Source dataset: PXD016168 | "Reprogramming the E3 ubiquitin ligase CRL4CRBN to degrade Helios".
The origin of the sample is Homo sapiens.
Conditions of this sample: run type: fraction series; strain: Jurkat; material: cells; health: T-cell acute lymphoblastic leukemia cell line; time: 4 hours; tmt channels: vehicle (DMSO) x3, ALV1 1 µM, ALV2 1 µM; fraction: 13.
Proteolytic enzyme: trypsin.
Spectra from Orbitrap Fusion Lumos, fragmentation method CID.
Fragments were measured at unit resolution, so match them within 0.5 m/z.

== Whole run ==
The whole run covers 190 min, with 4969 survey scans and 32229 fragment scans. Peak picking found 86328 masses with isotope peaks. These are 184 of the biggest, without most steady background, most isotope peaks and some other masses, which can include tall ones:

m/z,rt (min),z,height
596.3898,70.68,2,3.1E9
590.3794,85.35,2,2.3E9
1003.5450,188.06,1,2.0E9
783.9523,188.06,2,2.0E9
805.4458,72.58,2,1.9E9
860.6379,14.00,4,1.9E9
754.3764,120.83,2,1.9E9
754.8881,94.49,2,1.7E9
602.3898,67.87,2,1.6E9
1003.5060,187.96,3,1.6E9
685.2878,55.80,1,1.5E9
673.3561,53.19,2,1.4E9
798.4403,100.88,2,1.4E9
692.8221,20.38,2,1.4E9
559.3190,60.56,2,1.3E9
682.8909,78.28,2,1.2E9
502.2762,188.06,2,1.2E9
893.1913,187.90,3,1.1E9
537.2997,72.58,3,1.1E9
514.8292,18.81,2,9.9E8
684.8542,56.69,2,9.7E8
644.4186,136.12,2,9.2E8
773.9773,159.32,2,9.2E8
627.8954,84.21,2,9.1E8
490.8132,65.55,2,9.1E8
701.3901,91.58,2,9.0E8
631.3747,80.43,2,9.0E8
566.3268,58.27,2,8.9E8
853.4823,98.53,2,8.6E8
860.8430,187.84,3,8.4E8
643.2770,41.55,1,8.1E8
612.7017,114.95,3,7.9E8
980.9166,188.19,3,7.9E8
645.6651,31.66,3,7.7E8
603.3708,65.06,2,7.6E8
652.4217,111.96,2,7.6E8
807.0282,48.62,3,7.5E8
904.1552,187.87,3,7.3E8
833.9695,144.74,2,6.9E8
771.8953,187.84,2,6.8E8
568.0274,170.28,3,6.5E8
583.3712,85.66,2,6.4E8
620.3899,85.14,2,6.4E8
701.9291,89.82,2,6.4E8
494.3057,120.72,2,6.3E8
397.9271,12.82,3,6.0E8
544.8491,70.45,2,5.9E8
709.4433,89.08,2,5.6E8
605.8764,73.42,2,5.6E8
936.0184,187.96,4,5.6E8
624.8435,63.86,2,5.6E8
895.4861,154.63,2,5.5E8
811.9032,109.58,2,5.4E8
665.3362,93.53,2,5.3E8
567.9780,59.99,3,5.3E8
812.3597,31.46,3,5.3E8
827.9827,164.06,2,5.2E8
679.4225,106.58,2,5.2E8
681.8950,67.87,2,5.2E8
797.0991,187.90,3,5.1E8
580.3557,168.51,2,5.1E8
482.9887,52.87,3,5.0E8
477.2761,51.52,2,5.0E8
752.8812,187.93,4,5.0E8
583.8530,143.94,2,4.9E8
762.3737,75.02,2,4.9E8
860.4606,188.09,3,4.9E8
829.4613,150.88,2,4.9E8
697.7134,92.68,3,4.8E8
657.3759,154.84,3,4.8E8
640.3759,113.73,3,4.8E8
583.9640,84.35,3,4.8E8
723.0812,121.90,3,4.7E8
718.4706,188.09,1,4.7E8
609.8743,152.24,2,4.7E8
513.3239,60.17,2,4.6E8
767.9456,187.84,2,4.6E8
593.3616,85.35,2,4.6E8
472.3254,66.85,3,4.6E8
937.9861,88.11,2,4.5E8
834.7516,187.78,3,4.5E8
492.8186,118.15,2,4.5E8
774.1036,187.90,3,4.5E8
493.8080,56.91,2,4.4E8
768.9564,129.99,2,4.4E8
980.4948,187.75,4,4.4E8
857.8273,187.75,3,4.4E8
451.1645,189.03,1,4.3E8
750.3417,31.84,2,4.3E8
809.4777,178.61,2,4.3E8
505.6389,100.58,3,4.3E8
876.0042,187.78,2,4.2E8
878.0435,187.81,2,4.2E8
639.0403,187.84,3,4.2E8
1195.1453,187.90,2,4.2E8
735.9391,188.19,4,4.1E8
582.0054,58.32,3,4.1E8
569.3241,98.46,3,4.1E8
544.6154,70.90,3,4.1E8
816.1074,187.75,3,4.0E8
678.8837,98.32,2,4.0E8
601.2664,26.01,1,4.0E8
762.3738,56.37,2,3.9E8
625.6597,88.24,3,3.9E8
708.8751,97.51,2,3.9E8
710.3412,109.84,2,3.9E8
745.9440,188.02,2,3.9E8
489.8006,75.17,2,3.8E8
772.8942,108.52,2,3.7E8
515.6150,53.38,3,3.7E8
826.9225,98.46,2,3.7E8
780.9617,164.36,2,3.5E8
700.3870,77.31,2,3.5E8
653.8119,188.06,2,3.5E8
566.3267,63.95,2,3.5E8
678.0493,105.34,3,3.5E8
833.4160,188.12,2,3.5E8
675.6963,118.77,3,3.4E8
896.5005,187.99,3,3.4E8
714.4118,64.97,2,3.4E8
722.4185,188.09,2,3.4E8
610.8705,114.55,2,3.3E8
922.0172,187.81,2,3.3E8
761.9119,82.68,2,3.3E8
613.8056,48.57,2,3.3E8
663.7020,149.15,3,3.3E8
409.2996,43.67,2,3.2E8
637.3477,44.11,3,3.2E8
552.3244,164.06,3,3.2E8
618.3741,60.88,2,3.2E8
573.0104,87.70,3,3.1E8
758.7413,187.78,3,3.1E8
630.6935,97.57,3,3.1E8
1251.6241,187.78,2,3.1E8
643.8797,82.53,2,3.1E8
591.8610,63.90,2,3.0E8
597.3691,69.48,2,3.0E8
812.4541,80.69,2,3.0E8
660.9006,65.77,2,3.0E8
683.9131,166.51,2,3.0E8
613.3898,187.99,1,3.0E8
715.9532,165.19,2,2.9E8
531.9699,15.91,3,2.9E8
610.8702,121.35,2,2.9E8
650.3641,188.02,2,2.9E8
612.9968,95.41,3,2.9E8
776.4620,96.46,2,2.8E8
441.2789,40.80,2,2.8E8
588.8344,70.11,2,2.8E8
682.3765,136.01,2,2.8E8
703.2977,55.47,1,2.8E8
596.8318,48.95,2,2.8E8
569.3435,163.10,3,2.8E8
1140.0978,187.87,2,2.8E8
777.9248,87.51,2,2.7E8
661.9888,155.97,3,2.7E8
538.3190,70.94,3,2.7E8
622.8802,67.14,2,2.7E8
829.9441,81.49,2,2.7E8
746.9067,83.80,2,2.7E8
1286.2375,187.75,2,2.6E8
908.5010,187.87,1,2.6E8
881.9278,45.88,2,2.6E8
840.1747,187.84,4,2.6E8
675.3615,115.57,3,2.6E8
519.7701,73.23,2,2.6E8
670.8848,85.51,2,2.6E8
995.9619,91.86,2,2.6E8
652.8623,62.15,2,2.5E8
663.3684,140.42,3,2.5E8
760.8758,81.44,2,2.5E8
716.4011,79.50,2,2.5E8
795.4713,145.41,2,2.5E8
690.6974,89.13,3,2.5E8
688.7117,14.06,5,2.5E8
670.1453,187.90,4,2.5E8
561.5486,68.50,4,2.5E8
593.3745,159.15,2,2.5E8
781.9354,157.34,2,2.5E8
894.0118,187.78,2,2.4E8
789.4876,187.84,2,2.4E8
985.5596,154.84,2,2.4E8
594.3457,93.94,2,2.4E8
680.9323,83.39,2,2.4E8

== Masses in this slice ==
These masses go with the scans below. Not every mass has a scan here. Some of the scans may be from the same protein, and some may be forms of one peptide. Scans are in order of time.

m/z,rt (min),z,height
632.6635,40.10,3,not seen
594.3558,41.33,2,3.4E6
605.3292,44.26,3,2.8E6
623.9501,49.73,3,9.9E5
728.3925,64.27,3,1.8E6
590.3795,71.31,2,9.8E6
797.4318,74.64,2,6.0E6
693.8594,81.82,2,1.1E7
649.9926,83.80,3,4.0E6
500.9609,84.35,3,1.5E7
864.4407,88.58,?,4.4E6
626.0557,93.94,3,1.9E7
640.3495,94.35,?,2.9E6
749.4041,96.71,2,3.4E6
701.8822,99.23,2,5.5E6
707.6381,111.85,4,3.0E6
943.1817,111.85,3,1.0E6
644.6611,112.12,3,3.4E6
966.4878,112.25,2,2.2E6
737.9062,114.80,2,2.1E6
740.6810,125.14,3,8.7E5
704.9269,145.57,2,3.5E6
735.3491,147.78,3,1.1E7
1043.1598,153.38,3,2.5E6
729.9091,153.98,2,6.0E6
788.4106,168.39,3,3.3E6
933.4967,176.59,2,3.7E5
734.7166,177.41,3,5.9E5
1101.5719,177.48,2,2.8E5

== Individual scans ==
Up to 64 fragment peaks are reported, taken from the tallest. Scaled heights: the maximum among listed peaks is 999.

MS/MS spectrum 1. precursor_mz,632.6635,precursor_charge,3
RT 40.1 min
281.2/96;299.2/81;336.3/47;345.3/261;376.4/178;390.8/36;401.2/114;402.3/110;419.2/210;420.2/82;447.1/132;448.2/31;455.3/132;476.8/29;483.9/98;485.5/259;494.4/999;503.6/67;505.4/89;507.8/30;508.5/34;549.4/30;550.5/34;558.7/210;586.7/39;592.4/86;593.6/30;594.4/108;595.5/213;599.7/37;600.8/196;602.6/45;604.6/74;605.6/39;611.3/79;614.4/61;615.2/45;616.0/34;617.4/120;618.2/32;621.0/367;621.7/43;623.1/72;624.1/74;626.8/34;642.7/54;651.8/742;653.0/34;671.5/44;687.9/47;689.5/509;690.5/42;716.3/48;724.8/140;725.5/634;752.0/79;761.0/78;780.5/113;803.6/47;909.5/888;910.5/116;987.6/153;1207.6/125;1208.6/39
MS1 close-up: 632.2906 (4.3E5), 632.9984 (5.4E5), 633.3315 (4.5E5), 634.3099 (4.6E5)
Assigned peaks:
345.3: y4++
376.4: y1
455.3: b6++
485.5: y7-H2O++
494.4: y7++
505.4: y2
558.7: y8++
592.4: y3
593.6: y3 isotope
595.5: b9-H2O++
604.6: b9++
617.4: b4
671.5: y4-H2O
689.5: y4
690.5: y4 isotope
752.0: b12-H2O++
761.0: b12++
780.5: b5
803.6: y5
909.5: b6
910.5: b6 isotope
987.6: y7
1207.6: b9
1208.6: b9 isotope
ID: (tmt)-SSVNYEPSNPSEK(tmt)
Assignment confidence: almost certain, 99%
From: Activating transcription factor 7-interacting protein 2 (ATF7IP2, Q5U623)

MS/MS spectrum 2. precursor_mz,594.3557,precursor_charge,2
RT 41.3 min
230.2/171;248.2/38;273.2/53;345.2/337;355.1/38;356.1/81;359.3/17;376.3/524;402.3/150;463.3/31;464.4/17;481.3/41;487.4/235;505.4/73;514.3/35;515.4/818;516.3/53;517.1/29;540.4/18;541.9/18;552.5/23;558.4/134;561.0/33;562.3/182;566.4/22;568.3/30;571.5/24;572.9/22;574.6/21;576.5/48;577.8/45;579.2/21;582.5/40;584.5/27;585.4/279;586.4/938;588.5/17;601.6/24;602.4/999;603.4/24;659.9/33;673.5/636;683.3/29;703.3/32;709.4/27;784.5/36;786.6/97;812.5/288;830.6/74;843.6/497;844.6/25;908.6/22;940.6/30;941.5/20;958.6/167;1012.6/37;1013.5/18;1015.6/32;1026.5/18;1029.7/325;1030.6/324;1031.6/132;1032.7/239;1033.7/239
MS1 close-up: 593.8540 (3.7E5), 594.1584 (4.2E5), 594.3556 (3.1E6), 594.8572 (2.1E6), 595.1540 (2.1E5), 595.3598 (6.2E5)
Assigned peaks:
345.2: b1
359.3: y1-NH3
376.3: y1
402.3: b2
487.4: a3 or y2-H2O
505.4: y2
515.4: b3
516.3: b3 isotope
558.4: a4
568.3: b4-H2O
584.5: y3-H2O
586.4: b4
602.4: y3
603.4: y3 isotope
673.5: y4
683.3: b5
784.5: a6
786.6: y5
812.5: b6
843.6: y6
844.6: y6 isotope
ID: (tmt)-DGLAPEK(tmt)
Assignment confidence: almost certain, 99%
From: Arginine/serine-rich coiled-coil protein 2 (RSRC2, Q7L4I2)

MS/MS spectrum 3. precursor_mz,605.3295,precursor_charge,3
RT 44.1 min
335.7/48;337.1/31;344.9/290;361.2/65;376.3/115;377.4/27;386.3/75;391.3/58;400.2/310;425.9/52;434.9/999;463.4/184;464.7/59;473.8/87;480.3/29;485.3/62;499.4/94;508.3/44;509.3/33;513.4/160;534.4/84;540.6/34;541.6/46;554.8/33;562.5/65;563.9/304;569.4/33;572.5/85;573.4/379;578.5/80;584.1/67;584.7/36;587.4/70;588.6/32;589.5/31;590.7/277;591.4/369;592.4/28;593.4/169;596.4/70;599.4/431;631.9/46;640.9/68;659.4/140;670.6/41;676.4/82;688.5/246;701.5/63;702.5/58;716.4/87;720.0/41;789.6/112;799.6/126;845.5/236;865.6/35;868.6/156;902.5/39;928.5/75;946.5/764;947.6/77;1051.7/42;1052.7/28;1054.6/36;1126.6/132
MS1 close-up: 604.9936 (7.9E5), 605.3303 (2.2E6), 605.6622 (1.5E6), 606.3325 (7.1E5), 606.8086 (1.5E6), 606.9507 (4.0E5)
Assigned peaks:
344.9: y5++
376.3: y1
377.4: y1 isotope
386.3: y6++
434.9: y7++
463.4: y2
473.8: b8++
485.3: y8++
513.4: b9-H2O++
534.4: y3
554.8: b10-H2O++
563.9: b10++
573.4: y4-H2O
578.5: y10++
591.4: y4
592.4: y4 isotope
599.4: prec-H2O+++
631.9: b12-H2O++
640.9: b12++
659.4: b5
676.4: b13++
688.5: y5
716.4: b6
720.0: b14++
845.5: b7
868.6: y7
928.5: b8-H2O
946.5: b8
947.6: b8 isotope
1126.6: b10
ID: (tmt)-GGDSIGETPT(-h2o)PGASK(tmt)
Assignment confidence: highly likely, 85%
From: Splicing factor 3B subunit 1 (SF3B1, O75533)

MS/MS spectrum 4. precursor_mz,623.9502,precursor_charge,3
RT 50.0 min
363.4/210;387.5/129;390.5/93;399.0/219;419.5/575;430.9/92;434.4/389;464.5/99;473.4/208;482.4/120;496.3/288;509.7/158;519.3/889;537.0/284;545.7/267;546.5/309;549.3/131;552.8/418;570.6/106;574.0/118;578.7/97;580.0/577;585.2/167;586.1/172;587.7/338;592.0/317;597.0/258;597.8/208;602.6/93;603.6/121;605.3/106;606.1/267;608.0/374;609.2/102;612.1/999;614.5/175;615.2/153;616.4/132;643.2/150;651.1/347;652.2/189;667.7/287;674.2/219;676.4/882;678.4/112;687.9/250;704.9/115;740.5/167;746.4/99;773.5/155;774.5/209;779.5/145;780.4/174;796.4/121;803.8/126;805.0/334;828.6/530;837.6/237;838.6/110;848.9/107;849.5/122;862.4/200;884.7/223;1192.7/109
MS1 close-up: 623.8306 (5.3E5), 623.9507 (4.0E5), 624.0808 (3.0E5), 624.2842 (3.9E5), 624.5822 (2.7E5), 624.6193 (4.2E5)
Assigned peaks:
434.4: y7++
496.3: y4
519.3: b3
537.0: b8-H2O++ or b12+++
545.7: b8++
580.0: b13+++
614.5: b9++
616.4: b4
643.2: y5
676.4: y11++
687.9: b10++
780.4: y6
805.0: b12++
ID: (tmt)-SSDPWSNSHFPHEN
Assignment confidence: almost certain, 99%
From: Transmembrane protein 131 (TMEM131, Q92545)

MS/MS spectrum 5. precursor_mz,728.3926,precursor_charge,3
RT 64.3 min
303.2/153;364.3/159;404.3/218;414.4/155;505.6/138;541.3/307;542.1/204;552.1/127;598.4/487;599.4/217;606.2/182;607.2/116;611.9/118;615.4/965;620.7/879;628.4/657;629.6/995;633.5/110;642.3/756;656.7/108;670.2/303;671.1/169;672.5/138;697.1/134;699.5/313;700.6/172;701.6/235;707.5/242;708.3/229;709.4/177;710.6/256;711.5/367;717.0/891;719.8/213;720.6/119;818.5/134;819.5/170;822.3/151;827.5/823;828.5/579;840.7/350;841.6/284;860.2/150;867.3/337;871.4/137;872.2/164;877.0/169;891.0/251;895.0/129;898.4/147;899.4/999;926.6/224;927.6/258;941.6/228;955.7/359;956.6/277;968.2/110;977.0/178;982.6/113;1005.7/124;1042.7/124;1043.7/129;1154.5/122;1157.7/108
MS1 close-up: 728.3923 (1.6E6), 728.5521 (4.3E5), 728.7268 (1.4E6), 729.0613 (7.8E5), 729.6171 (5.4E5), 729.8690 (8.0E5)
Assigned peaks:
303.2: y3
404.3: y4
414.4: y8++
541.3: y5
598.4: y6
599.4: y6 isotope
620.7: b10-H2O++
628.4: b4
629.6: b10++
670.2: b11-H2O++
672.5: y13++
822.3: b14++
827.5: y8
840.7: b6
926.6: y9
955.7: b7
956.6: b7 isotope
1042.7: b8
ID: (tmt)-TSPLVLDSNTVTQGHTAGR
Assignment confidence: almost certain, 99%
From: Transmembrane protein 131 (TMEM131, Q92545)

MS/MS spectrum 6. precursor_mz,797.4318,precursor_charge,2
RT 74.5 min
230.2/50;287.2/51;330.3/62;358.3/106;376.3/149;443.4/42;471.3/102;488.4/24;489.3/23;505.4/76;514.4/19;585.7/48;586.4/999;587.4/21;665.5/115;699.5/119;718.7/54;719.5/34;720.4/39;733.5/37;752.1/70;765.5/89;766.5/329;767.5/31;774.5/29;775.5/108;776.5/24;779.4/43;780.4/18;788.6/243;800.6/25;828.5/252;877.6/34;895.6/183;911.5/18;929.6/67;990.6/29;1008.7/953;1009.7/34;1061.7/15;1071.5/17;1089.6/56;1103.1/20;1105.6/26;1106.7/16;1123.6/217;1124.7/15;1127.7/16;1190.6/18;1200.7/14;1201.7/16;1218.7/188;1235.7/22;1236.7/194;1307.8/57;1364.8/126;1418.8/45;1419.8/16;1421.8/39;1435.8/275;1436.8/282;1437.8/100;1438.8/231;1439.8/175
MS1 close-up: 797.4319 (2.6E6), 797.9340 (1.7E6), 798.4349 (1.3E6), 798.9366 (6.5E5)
Assigned peaks:
287.2: b1
330.3: a2
358.3: b2
376.3: y1
443.4: a3
471.3: b3
488.4: y2-NH3
505.4: y2
586.4: b4
587.4: b4 isotope
665.5: y3
699.5: b5
766.5: y4
767.5: y4 isotope
788.6: prec-H2O++
800.6: a6
828.5: b6
877.6: y5-H2O
895.6: y5
911.5: b7-H2O
929.6: b7
990.6: y6-H2O
1008.7: y6
1009.7: y6 isotope
1089.6: b8
1105.6: y7-H2O
1123.6: y7
1124.7: y7 isotope
1200.7: b9-H2O
1218.7: b9 or y8-H2O
1236.7: y8
1307.8: y9
ID: (tmt)-GALDLETC(cam)EK(tmt)
Assignment confidence: almost certain, 99%
From: Nuclear receptor coactivator 7 (NCOA7, Q8NI08)

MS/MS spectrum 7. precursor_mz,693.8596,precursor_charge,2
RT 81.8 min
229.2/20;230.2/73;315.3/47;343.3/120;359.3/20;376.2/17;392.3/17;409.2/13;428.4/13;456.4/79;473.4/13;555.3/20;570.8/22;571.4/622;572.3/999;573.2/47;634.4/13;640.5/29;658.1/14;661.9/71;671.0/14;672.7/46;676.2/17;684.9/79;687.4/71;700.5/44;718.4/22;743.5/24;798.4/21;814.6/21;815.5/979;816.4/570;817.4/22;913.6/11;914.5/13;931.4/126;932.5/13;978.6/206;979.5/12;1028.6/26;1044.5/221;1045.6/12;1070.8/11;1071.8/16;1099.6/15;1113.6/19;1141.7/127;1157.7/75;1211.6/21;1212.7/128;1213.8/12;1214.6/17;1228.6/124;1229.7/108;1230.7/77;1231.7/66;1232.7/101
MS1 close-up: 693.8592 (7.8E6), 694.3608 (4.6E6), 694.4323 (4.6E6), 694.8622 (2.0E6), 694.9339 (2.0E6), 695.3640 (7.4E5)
Assigned peaks:
315.3: a1
343.3: b1
456.4: b2
571.4: b3
572.3: y4
573.2: y4 isotope
684.9: prec-H2O++
687.4: y5
700.5: b4
798.4: y6-H2O
815.5: b5
816.4: y6
817.4: y6 isotope
931.4: y7
932.5: y7 isotope
978.6: b6
979.5: b6 isotope
1044.5: y8
1045.6: y8 isotope
1141.7: b7
1212.7: b8
1213.8: b8 isotope
ID: (tmt)-LIDEDYYAR
Assignment confidence: almost certain, 99%
From: Splicing factor 3B subunit 1 (SF3B1, O75533)

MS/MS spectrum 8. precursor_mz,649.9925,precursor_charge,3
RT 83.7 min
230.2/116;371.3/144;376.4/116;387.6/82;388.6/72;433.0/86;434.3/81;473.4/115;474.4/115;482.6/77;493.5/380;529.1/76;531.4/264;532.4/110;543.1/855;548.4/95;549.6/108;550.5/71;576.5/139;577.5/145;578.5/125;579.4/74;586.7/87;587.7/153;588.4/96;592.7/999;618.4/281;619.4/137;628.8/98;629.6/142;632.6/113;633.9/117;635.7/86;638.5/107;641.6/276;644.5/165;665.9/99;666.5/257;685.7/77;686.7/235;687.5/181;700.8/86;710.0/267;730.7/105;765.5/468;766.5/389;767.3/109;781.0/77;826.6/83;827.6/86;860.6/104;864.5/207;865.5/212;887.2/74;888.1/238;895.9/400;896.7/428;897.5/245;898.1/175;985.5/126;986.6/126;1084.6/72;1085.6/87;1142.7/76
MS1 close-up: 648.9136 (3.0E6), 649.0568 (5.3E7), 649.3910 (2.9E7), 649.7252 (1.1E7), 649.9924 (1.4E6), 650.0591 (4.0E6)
Assigned peaks:
371.3: y3
433.0: y7++
434.3: b2
482.6: y8++
493.5: b9++
531.4: y4 or b3
543.1: b10++
592.7: b11++
618.4: y5
619.4: y5 isotope
632.6: y12++
665.9: b12++
765.5: y6
864.5: y7
985.5: b9
1084.6: b10
ID: (tmt)-GM(ox)PPGGGGEVVFSC(cam)PVR
Assignment confidence: almost certain, 99%
From: RNA 3'-terminal phosphate cyclase-like protein (RCL1, Q9Y2P8)

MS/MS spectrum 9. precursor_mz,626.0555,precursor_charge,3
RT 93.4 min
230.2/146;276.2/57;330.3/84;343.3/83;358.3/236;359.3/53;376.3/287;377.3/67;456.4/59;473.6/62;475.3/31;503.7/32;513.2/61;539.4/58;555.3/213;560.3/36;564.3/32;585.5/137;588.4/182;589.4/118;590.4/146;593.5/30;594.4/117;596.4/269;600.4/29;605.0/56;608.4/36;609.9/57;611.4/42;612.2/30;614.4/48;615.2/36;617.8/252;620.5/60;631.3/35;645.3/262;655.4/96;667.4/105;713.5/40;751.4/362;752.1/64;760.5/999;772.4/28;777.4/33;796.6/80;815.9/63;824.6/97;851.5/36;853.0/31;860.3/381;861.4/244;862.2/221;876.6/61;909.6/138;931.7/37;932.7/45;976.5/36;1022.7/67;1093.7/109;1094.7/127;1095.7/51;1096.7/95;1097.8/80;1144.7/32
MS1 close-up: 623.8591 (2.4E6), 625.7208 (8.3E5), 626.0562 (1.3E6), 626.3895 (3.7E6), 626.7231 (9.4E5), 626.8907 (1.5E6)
Assigned peaks:
330.3: a1
358.3: b1
376.3: y1
377.3: y1 isotope
555.3: y5++
588.4: y3
611.4: y6++
645.3: b7++
655.4: b4
751.4: b9++
760.5: y9++
931.7: b6
ID: (tmt)-QPLSIYK(tmt)PDK(tmt)
Assignment confidence: almost certain, 98%
From: DNA ligase 4 (LIG4, P49917)

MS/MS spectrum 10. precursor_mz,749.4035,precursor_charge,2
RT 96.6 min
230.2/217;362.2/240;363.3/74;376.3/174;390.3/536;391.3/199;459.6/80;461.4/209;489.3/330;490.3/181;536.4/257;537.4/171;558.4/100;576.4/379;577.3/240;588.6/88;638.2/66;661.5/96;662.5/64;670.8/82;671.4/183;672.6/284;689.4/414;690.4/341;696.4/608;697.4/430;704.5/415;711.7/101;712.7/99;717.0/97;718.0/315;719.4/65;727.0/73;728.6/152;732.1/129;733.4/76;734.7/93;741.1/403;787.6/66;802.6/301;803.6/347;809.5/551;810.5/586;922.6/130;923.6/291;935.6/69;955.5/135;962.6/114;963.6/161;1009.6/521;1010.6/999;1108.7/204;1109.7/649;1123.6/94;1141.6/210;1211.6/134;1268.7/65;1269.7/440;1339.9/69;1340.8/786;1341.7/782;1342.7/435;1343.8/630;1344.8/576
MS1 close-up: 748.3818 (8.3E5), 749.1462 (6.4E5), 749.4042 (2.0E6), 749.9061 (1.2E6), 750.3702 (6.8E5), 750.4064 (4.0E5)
Assigned peaks:
362.2: a1
376.3: y1
390.3: b1
391.3: b1 isotope
461.4: a2
489.3: b2
536.4: y2
558.4: b3-H2O
576.4: b3
671.4: b4-H2O
689.4: b4
696.4: y3
802.6: b5
809.5: y4
922.6: y5
962.6: b6
1009.6: y6
1108.7: y7
ID: (tmt)-C(cam)VSILC(cam)C(cam)K(tmt)
Assignment confidence: almost certain, 99%
From: Protein FAM72A (FAM72A, Q5TYM5) (or a close relative)

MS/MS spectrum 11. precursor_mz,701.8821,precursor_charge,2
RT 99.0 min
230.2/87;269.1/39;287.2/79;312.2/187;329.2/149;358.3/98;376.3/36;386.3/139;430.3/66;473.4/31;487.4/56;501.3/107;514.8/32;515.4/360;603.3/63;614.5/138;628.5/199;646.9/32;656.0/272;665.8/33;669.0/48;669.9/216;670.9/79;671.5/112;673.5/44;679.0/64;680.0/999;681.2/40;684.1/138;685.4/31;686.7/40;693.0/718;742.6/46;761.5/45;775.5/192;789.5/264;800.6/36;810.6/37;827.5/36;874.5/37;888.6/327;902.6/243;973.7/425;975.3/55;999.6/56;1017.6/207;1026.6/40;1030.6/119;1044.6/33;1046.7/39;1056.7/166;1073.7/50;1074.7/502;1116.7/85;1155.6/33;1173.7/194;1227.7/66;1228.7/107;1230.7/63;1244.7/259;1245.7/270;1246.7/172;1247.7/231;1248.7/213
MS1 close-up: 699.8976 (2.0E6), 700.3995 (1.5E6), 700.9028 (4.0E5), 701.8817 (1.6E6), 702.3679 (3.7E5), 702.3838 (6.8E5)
Assigned peaks: none
ID: not identified

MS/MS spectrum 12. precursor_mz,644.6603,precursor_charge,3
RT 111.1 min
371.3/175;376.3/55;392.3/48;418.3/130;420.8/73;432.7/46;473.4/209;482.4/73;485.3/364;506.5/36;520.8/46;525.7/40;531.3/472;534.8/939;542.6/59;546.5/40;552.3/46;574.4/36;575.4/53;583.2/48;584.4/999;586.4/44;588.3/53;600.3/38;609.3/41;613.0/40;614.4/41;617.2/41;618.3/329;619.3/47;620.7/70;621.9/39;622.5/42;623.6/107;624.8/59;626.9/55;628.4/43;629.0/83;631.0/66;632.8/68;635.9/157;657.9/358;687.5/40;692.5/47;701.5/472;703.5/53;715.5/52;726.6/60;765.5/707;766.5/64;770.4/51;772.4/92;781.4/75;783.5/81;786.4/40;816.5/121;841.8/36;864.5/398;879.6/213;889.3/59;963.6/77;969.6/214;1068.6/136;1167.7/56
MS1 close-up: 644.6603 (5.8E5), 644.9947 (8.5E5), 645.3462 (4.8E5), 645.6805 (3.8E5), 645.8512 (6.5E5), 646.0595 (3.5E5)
Compared with scan 8, the neutral mass is about 16.00 Da lighter. Recurring here: scan 8's y3, y5, y6, y7 and y8++. Shifted by that mass, divided by the ion's charge: that scan's b2 to 418.3, b9 to 969.6, b9++ to 485.3, b10 to 1068.6, b10++ to 534.8.
Assigned peaks:
371.3: y3
418.3: b2
420.8: b8++
473.4: y8-H2O++
482.4: y8++
485.3: b9++
531.3: y4
534.8: b10++
584.4: b11++
618.3: y5
619.3: y5 isotope
623.6: y12-H2O++
657.9: b12++
701.5: b13++
726.6: b6
765.5: y6
766.5: y6 isotope
772.4: b14-H2O++
783.5: b7
864.5: y7
879.6: b16++
963.6: y8
969.6: b9
1068.6: b10
1167.7: b11
ID: (tmt)-GMPPGGGGEVVFSC(cam)PVR
Assignment confidence: almost certain, 99%
From: RNA 3'-terminal phosphate cyclase-like protein (RCL1, Q9Y2P8)

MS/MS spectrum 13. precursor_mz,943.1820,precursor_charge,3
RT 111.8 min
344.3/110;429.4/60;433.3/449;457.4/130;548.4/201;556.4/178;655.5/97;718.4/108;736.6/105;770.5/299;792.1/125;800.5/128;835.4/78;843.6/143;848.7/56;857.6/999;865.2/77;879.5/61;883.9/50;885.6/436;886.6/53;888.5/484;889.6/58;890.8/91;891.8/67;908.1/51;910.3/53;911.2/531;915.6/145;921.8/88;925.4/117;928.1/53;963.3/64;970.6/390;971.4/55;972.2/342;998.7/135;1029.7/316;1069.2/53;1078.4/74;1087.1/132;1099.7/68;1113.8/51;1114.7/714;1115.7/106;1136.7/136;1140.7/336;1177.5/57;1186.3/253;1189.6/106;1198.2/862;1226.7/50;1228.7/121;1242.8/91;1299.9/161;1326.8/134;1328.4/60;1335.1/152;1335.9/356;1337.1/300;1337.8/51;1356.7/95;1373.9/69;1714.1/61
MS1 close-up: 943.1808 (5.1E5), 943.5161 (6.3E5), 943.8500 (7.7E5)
Assigned peaks:
344.3: b1
429.4: a2
433.3: y2
457.4: b2
548.4: y3
556.4: b3
655.5: b4
736.6: y9++
770.5: b5
800.5: y10++
848.7: b11-H2O++
857.6: b11++
865.2: y11++
885.6: b6
886.6: b6 isotope
888.5: y6
889.6: y6 isotope
915.6: y12++
963.3: y13-H2O++
970.6: b13++
972.2: y13++
998.7: b7
1029.7: y14++
1087.1: y15++
1099.7: b8
1114.7: y8
1115.7: y8 isotope
1136.7: y16++
1140.7: b16++
1186.3: y17++
1198.2: b17++
1226.7: b18++
1228.7: b9
1242.8: y18++
1356.7: b10
1714.1: b11
ID: (tmt)-NIVVDDITEQK(tmt)PEPQDDGK(tmt)
Assignment confidence: almost certain, 99%
From: Ribosomal biogenesis protein LAS1L (LAS1L, Q9Y4W2)

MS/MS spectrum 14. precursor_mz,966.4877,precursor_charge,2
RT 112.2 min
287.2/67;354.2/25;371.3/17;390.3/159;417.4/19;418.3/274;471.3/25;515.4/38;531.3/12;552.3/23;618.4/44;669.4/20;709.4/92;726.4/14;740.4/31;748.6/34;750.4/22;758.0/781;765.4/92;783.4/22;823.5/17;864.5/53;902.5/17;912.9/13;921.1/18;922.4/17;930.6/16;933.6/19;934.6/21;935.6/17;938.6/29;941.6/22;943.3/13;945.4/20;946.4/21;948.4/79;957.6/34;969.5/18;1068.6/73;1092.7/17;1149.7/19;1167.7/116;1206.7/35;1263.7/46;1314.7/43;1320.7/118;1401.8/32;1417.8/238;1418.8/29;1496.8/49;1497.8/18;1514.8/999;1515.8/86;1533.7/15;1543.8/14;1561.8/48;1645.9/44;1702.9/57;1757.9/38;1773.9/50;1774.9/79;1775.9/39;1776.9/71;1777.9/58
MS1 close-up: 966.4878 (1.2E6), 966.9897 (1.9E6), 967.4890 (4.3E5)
Same neutral mass as scan 12, in a different charge state. Recurring here: scan 12's b7, b9, b10, b11, y3, y4, y5 and y7.
Assigned peaks:
287.2: b1
354.2: y3-NH3
371.3: y3
390.3: a2
418.3: b2
515.4: b3
531.3: y4
618.4: y5
669.4: b5
709.4: y14++ or b6-NH3
726.4: b6
758.0: y15++
765.4: y6 or b7-H2O
783.4: b7
864.5: y7
941.6: a9
957.6: prec-H2O++
969.5: b9
1068.6: b10
1167.7: b11
1206.7: y11
1263.7: y12
1314.7: b12
1320.7: y13
1401.8: b13
1417.8: y14
1418.8: y14 isotope
1496.8: y15-H2O
1514.8: y15
1515.8: y15 isotope
1543.8: b14-H2O
1561.8: b14
1645.9: y16
1757.9: b16
ID: (tmt)-GMPPGGGGEVVFSC(cam)PVR
Assignment confidence: almost certain, 99%
From: RNA 3'-terminal phosphate cyclase-like protein (RCL1, Q9Y2P8)

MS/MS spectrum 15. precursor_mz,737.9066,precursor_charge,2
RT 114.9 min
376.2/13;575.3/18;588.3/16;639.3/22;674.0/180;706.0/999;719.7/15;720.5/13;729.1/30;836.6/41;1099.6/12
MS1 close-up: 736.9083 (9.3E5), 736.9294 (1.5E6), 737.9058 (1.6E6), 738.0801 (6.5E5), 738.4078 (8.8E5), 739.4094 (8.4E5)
Assigned peaks:
376.2: y1
639.3: b3
729.1: prec-H2O++
836.6: y5
1099.6: b7
ID: (tmt)-M(ox)M(ox)DSLFLK(tmt)
Assignment confidence: highly likely, 90%
From: U3 small nucleolar ribonucleoprotein protein MPP10 (MPHOSPH10, O00566)

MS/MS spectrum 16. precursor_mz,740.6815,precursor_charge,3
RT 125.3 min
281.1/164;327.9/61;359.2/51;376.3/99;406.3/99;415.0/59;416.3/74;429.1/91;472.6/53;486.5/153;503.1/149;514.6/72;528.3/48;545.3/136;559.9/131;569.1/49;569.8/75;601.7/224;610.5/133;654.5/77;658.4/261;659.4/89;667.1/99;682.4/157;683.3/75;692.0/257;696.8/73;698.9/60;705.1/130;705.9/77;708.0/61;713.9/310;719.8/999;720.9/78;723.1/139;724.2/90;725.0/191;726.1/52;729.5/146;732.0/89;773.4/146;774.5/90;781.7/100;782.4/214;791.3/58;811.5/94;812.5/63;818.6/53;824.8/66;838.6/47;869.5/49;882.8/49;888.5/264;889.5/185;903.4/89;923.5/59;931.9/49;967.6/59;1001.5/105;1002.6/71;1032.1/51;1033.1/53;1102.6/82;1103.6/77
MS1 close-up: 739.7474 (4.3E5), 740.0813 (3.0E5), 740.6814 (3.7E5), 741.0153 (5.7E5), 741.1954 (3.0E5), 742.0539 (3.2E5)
Assigned peaks:
359.2: b1
406.3: b4++
416.3: y3
486.5: b5++
545.3: y4 or b2
559.9: b6++
610.5: b7++
658.4: y5
659.4: y5 isotope
667.1: b8++
682.4: b3
683.3: b3 isotope
773.4: y6
774.5: y6 isotope
781.7: b10++
811.5: b4
812.5: b4 isotope
888.5: y7
889.5: y7 isotope
1001.5: y8
1002.6: y8 isotope
1102.6: y9
ID: (tmt)-EWHEC(cam)M(ox)TLDDLEQLR
Assignment confidence: almost certain, 99%
From: DNA ligase 4 (LIG4, P49917)

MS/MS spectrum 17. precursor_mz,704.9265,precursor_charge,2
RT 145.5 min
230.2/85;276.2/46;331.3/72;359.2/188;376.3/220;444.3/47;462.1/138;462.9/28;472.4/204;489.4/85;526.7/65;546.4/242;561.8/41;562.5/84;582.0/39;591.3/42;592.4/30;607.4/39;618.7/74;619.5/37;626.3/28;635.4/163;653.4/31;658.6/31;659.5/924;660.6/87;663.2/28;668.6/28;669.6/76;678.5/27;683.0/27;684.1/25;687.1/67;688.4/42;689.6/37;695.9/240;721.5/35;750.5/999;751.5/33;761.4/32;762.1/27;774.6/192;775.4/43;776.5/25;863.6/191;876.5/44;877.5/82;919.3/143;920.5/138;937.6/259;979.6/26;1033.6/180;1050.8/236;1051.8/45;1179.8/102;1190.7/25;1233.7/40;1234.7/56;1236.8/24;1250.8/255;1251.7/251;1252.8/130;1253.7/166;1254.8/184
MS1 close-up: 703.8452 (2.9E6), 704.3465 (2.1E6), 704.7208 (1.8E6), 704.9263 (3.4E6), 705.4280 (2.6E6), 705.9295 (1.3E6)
Assigned peaks:
331.3: a1
359.2: b1
376.3: y1
444.3: a2
472.4: b2
489.4: y2
546.4: y3
607.4: a3
635.4: b3
659.5: y4
660.6: y4 isotope
695.9: prec-H2O++
750.5: b4
751.5: b4 isotope
774.6: y5
775.4: y5 isotope
863.6: b5
937.6: y6
1033.6: b7
1050.8: y7
1051.8: y7 isotope
ID: (tmt)-ELYDLGLK(tmt)
Assignment confidence: almost certain, 99%
From: DNA ligase 4 (LIG4, P49917)

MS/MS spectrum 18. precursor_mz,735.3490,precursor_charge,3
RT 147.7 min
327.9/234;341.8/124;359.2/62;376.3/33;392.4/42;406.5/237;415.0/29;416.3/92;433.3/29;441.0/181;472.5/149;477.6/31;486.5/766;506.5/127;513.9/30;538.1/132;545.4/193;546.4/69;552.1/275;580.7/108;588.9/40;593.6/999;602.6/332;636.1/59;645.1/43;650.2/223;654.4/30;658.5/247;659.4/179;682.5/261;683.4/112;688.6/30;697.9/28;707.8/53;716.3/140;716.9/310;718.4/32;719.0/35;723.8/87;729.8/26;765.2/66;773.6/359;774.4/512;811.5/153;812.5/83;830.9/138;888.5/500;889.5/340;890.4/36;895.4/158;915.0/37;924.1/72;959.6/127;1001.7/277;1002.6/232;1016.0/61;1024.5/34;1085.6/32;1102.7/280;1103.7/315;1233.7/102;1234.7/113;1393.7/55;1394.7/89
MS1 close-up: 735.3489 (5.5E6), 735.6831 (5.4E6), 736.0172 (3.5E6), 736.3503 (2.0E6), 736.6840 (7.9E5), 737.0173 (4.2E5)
Compared with scan 16, the neutral mass is about 16.00 Da lighter. The peaks in common include that scan's b4++, b5++, y3, y5, y6, y7, y8 and y9. Moved by the same mass, divided by the ion's charge: that scan's b7++ to 602.6.
Assigned peaks:
341.8: b3++
359.2: b1
406.5: b4++
416.3: y3
486.5: b5++
545.4: y4 or b2
552.1: y9++ or b6++
593.6: b7-H2O++
602.6: b7++
654.4: a3
658.5: y5
682.5: b3
683.4: b3 isotope
716.3: b9++
773.6: y6
811.5: b4
812.5: b4 isotope
830.9: y13++ or b11++
888.5: y7
889.5: y7 isotope
1001.7: y8
1102.7: y9
1233.7: y10
1393.7: y11
ID: (tmt)-EWHEC(cam)MTLDDLEQLR
Assignment confidence: almost certain, 99%
From: DNA ligase 4 (LIG4, P49917)

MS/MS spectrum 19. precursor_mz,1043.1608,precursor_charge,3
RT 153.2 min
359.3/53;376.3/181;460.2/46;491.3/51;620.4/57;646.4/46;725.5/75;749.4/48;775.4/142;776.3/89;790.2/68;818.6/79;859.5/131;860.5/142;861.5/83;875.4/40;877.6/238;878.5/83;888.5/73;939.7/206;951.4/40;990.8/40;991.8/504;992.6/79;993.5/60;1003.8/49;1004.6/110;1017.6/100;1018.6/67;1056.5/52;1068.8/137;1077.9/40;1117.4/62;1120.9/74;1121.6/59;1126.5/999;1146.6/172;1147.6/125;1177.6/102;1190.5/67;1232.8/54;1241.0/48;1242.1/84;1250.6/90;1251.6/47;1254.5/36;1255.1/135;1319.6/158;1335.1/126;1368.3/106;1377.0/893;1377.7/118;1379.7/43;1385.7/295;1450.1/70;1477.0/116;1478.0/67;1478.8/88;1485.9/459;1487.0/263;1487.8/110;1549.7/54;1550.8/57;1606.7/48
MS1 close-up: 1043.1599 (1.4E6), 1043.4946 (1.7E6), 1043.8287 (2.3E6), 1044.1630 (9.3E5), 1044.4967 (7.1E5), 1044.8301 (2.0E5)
Assigned peaks:
359.3: b1
376.3: y1
460.2: b2
491.3: y2
620.4: y3
646.4: b3
725.5: b9++
749.4: y4
775.4: b4 or y11++
790.2: b10++
818.6: b11++
859.5: y5-H2O
860.5: y5-NH3 or a5
877.6: y5
878.5: y5 isotope
888.5: b5
939.7: b13++
991.8: y14++
1017.6: b6
1018.6: b6 isotope
1068.8: b15++
1121.6: y7
1126.5: b16++
1146.6: b7
1147.6: b7 isotope
1250.6: y8
1251.6: y8 isotope
1335.1: y19++
1377.0: b20++
1379.7: y9
1549.7: y11
ID: (tmt)-ETWELEEFREGIEEEDQEEDK(tmt)
Assignment confidence: almost certain, 99%
From: Ribosomal biogenesis protein LAS1L (LAS1L, Q9Y4W2)

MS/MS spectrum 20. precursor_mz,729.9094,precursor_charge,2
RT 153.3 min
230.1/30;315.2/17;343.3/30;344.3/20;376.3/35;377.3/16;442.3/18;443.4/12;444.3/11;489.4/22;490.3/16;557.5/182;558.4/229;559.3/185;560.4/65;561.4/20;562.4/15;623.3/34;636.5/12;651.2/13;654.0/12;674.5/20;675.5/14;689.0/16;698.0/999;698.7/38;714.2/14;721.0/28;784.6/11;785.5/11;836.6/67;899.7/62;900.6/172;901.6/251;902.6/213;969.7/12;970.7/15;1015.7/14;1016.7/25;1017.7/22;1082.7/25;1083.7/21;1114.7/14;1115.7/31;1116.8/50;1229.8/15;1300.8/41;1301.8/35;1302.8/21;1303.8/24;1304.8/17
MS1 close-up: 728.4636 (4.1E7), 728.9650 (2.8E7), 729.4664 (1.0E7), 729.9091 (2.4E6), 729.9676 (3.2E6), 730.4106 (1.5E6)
Relative to scan 15, the neutral mass is about 15.99 Da lighter. Recurring here: that scan's y1 and y5. Shifted by that mass: scan 15's b3 to 623.3.
Assigned peaks:
376.3: y1
489.4: y2
623.3: b3
721.0: prec-H2O++
836.6: y5
1082.7: y7
ID: (tmt)-M(ox)MDSLFLK(tmt)
Assignment confidence: highly likely, 90%
From: U3 small nucleolar ribonucleoprotein protein MPP10 (MPHOSPH10, O00566)

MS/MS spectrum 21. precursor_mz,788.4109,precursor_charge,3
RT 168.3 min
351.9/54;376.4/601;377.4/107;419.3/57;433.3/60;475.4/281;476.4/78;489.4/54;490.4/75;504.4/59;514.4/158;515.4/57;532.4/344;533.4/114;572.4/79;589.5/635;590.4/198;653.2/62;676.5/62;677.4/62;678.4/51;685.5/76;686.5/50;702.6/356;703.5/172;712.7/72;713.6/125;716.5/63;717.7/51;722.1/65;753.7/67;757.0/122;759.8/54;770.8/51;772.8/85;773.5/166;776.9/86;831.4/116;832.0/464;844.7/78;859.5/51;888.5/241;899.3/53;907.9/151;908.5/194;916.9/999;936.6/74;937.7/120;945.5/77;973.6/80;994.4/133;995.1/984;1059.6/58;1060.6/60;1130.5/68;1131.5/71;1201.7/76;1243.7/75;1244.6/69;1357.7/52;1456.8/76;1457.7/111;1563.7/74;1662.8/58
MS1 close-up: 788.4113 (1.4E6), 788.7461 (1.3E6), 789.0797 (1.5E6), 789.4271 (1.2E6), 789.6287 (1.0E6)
Assigned peaks:
351.9: y4++
376.4: y1
377.4: y1 isotope
419.3: b4
475.4: y2
476.4: y2 isotope
504.4: a5
514.4: b5-H2O
515.4: b5-H2O isotope
532.4: b5
533.4: b5 isotope
589.5: y3
590.4: y3 isotope
653.2: y10++
685.5: y4-NH3
702.6: y4
703.5: y4 isotope
716.5: a7
772.8: b15-H2O++
831.4: b16++
859.5: b8
907.9: y15-H2O++ or y15-NH3++
916.9: y15++
994.4: b19++
1059.6: b10
ID: VTFALPDDAETEDTGVLNVK(tmt)
Assignment confidence: highly likely, 90%
From: U3 small nucleolar ribonucleoprotein protein MPP10 (MPHOSPH10, O00566)

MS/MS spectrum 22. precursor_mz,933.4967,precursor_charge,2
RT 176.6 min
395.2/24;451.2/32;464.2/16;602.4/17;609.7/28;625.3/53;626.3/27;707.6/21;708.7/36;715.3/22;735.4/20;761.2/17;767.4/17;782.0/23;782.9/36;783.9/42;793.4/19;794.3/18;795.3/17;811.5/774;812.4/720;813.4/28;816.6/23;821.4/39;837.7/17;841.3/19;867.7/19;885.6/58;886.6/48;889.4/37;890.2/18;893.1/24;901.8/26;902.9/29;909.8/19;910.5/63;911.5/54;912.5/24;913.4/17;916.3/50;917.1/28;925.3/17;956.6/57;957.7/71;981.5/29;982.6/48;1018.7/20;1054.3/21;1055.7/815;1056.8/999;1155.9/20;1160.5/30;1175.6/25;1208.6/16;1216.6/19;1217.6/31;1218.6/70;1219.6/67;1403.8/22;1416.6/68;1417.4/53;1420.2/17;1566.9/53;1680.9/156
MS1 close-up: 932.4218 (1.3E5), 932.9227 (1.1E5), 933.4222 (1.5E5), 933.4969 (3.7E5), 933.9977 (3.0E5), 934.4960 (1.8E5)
Assigned peaks:
715.3: b5
811.5: y7
885.6: b7
910.5: y8
956.6: b8
981.5: y9
1055.7: b9
ID: (tmt)-ALAETGIAVPSYYNPA
Assignment confidence: more likely than not, 65%
From: Arginine/serine-rich coiled-coil protein 2 (RSRC2, Q7L4I2), if the peptide is right

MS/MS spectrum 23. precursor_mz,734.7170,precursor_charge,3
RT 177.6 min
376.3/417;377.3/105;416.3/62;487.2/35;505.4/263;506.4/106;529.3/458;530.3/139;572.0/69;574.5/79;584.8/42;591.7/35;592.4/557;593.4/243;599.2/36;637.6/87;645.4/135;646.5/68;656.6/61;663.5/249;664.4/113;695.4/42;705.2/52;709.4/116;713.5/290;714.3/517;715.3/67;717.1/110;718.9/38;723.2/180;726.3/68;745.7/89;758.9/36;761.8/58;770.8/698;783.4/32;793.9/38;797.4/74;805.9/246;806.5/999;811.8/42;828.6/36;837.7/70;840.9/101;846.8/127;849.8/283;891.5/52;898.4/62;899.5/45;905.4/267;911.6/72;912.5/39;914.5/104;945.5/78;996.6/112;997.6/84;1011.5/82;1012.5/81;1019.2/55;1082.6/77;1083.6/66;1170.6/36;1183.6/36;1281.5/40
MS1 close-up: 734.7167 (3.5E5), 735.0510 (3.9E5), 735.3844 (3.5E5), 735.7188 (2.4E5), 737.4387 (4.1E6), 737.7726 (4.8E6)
Assigned peaks:
376.3: y1
377.3: y1 isotope
416.3: b2
505.4: y2
506.4: y2 isotope
529.3: b3
530.3: b3 isotope
574.5: y3-H2O
592.4: y3
593.4: y3 isotope
645.4: y4-H2O
656.6: b10++
663.5: y4
664.4: y4 isotope
695.4: b5-H2O
713.5: b5
714.3: b11++
745.7: y11++
770.8: b12++
805.9: b13++
837.7: y13++
849.8: b14++
891.5: y6
996.6: b8
997.6: b8 isotope
ID: (tmt)-DALPSPGEWEDLASEK(tmt)
Assignment confidence: almost certain, 99%
From: a variant or close relative of Nuclear receptor coactivator 7 (NCOA7, Q8NI08)

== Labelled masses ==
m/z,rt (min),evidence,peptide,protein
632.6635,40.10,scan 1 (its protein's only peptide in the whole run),(tmt)-SSVNYEPSNPSEK(tmt),ATF7IP2 (rests on one peptide)
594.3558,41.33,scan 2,(tmt)-DGLAPEK(tmt),RSRC2
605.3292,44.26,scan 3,(tmt)-GGDSIGETPT(-h2o)PGASK(tmt),SF3B1
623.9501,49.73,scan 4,(tmt)-SSDPWSNSHFPHEN,TMEM131
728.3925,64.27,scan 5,(tmt)-TSPLVLDSNTVTQGHTAGR,TMEM131
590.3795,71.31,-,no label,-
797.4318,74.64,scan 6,(tmt)-GALDLETC(cam)EK(tmt),NCOA7
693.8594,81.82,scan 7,(tmt)-LIDEDYYAR,SF3B1
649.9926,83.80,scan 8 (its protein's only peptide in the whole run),(tmt)-GM(ox)PPGGGGEVVFSC(cam)PVR,RCL1 (rests on one peptide)
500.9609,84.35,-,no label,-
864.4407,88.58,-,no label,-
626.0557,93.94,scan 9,(tmt)-QPLSIYK(tmt)PDK(tmt),LIG4
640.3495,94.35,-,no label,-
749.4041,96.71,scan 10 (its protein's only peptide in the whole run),(tmt)-C(cam)VSILC(cam)C(cam)K(tmt),FAM72A (or a close relative) (rests on one peptide)
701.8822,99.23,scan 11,no label,-
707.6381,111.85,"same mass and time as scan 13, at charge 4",(tmt)-NIVVDDITEQK(tmt)PEPQDDGK(tmt),LAS1L
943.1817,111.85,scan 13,(tmt)-NIVVDDITEQK(tmt)PEPQDDGK(tmt),LAS1L
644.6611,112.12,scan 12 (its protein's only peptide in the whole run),(tmt)-GMPPGGGGEVVFSC(cam)PVR,RCL1 (rests on one peptide)
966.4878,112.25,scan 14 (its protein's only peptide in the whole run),(tmt)-GMPPGGGGEVVFSC(cam)PVR,RCL1 (rests on one peptide)
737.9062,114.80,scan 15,(tmt)-M(ox)M(ox)DSLFLK(tmt),MPHOSPH10
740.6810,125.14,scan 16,(tmt)-EWHEC(cam)M(ox)TLDDLEQLR,LIG4
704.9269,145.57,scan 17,(tmt)-ELYDLGLK(tmt),LIG4
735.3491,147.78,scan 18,(tmt)-EWHEC(cam)MTLDDLEQLR,LIG4
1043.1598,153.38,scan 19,(tmt)-ETWELEEFREGIEEEDQEEDK(tmt),LAS1L
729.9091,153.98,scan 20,(tmt)-M(ox)MDSLFLK(tmt),MPHOSPH10
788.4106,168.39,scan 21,VTFALPDDAETEDTGVLNVK(tmt),MPHOSPH10
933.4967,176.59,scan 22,(tmt)-ALAETGIAVPSYYNPA (uncertain),"RSRC2, if the peptide is right"
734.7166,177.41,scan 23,(tmt)-DALPSPGEWEDLASEK(tmt),a variant or close relative of NCOA7
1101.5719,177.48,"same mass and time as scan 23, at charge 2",(tmt)-DALPSPGEWEDLASEK(tmt),a variant or close relative of NCOA7

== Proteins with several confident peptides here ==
- Scans 3 and 7: 2 peptides of Splicing factor 3B subunit 1 (SF3B1, O75533). These scans cover residues 319-333 and 582-590 of its 1304 residues.
- Scans 4 and 5: 2 peptides of Transmembrane protein 131 (TMEM131, Q92545). These scans cover residues 1260-1278 and 1870-1883 of its 1883 residues.
- Scans 6 and 23: 2 peptides of Nuclear receptor coactivator 7 (NCOA7, Q8NI08) or of its close relatives.
- Scans 9, 16, 17 and 18: 3 peptides of DNA ligase 4 (LIG4, P49917). These scans cover residues 433-442, 514-521 and 589-603 of its 911 residues.
- Scans 13 and 19: 2 peptides of Ribosomal biogenesis protein LAS1L (LAS1L, Q9Y4W2). These scans cover residues 195-234 of its 734 residues.
- Scans 15, 20 and 21: 2 peptides of U3 small nucleolar ribonucleoprotein protein MPP10 (MPHOSPH10, O00566). These scans cover residues 331-350 and 499-506 of its 681 residues.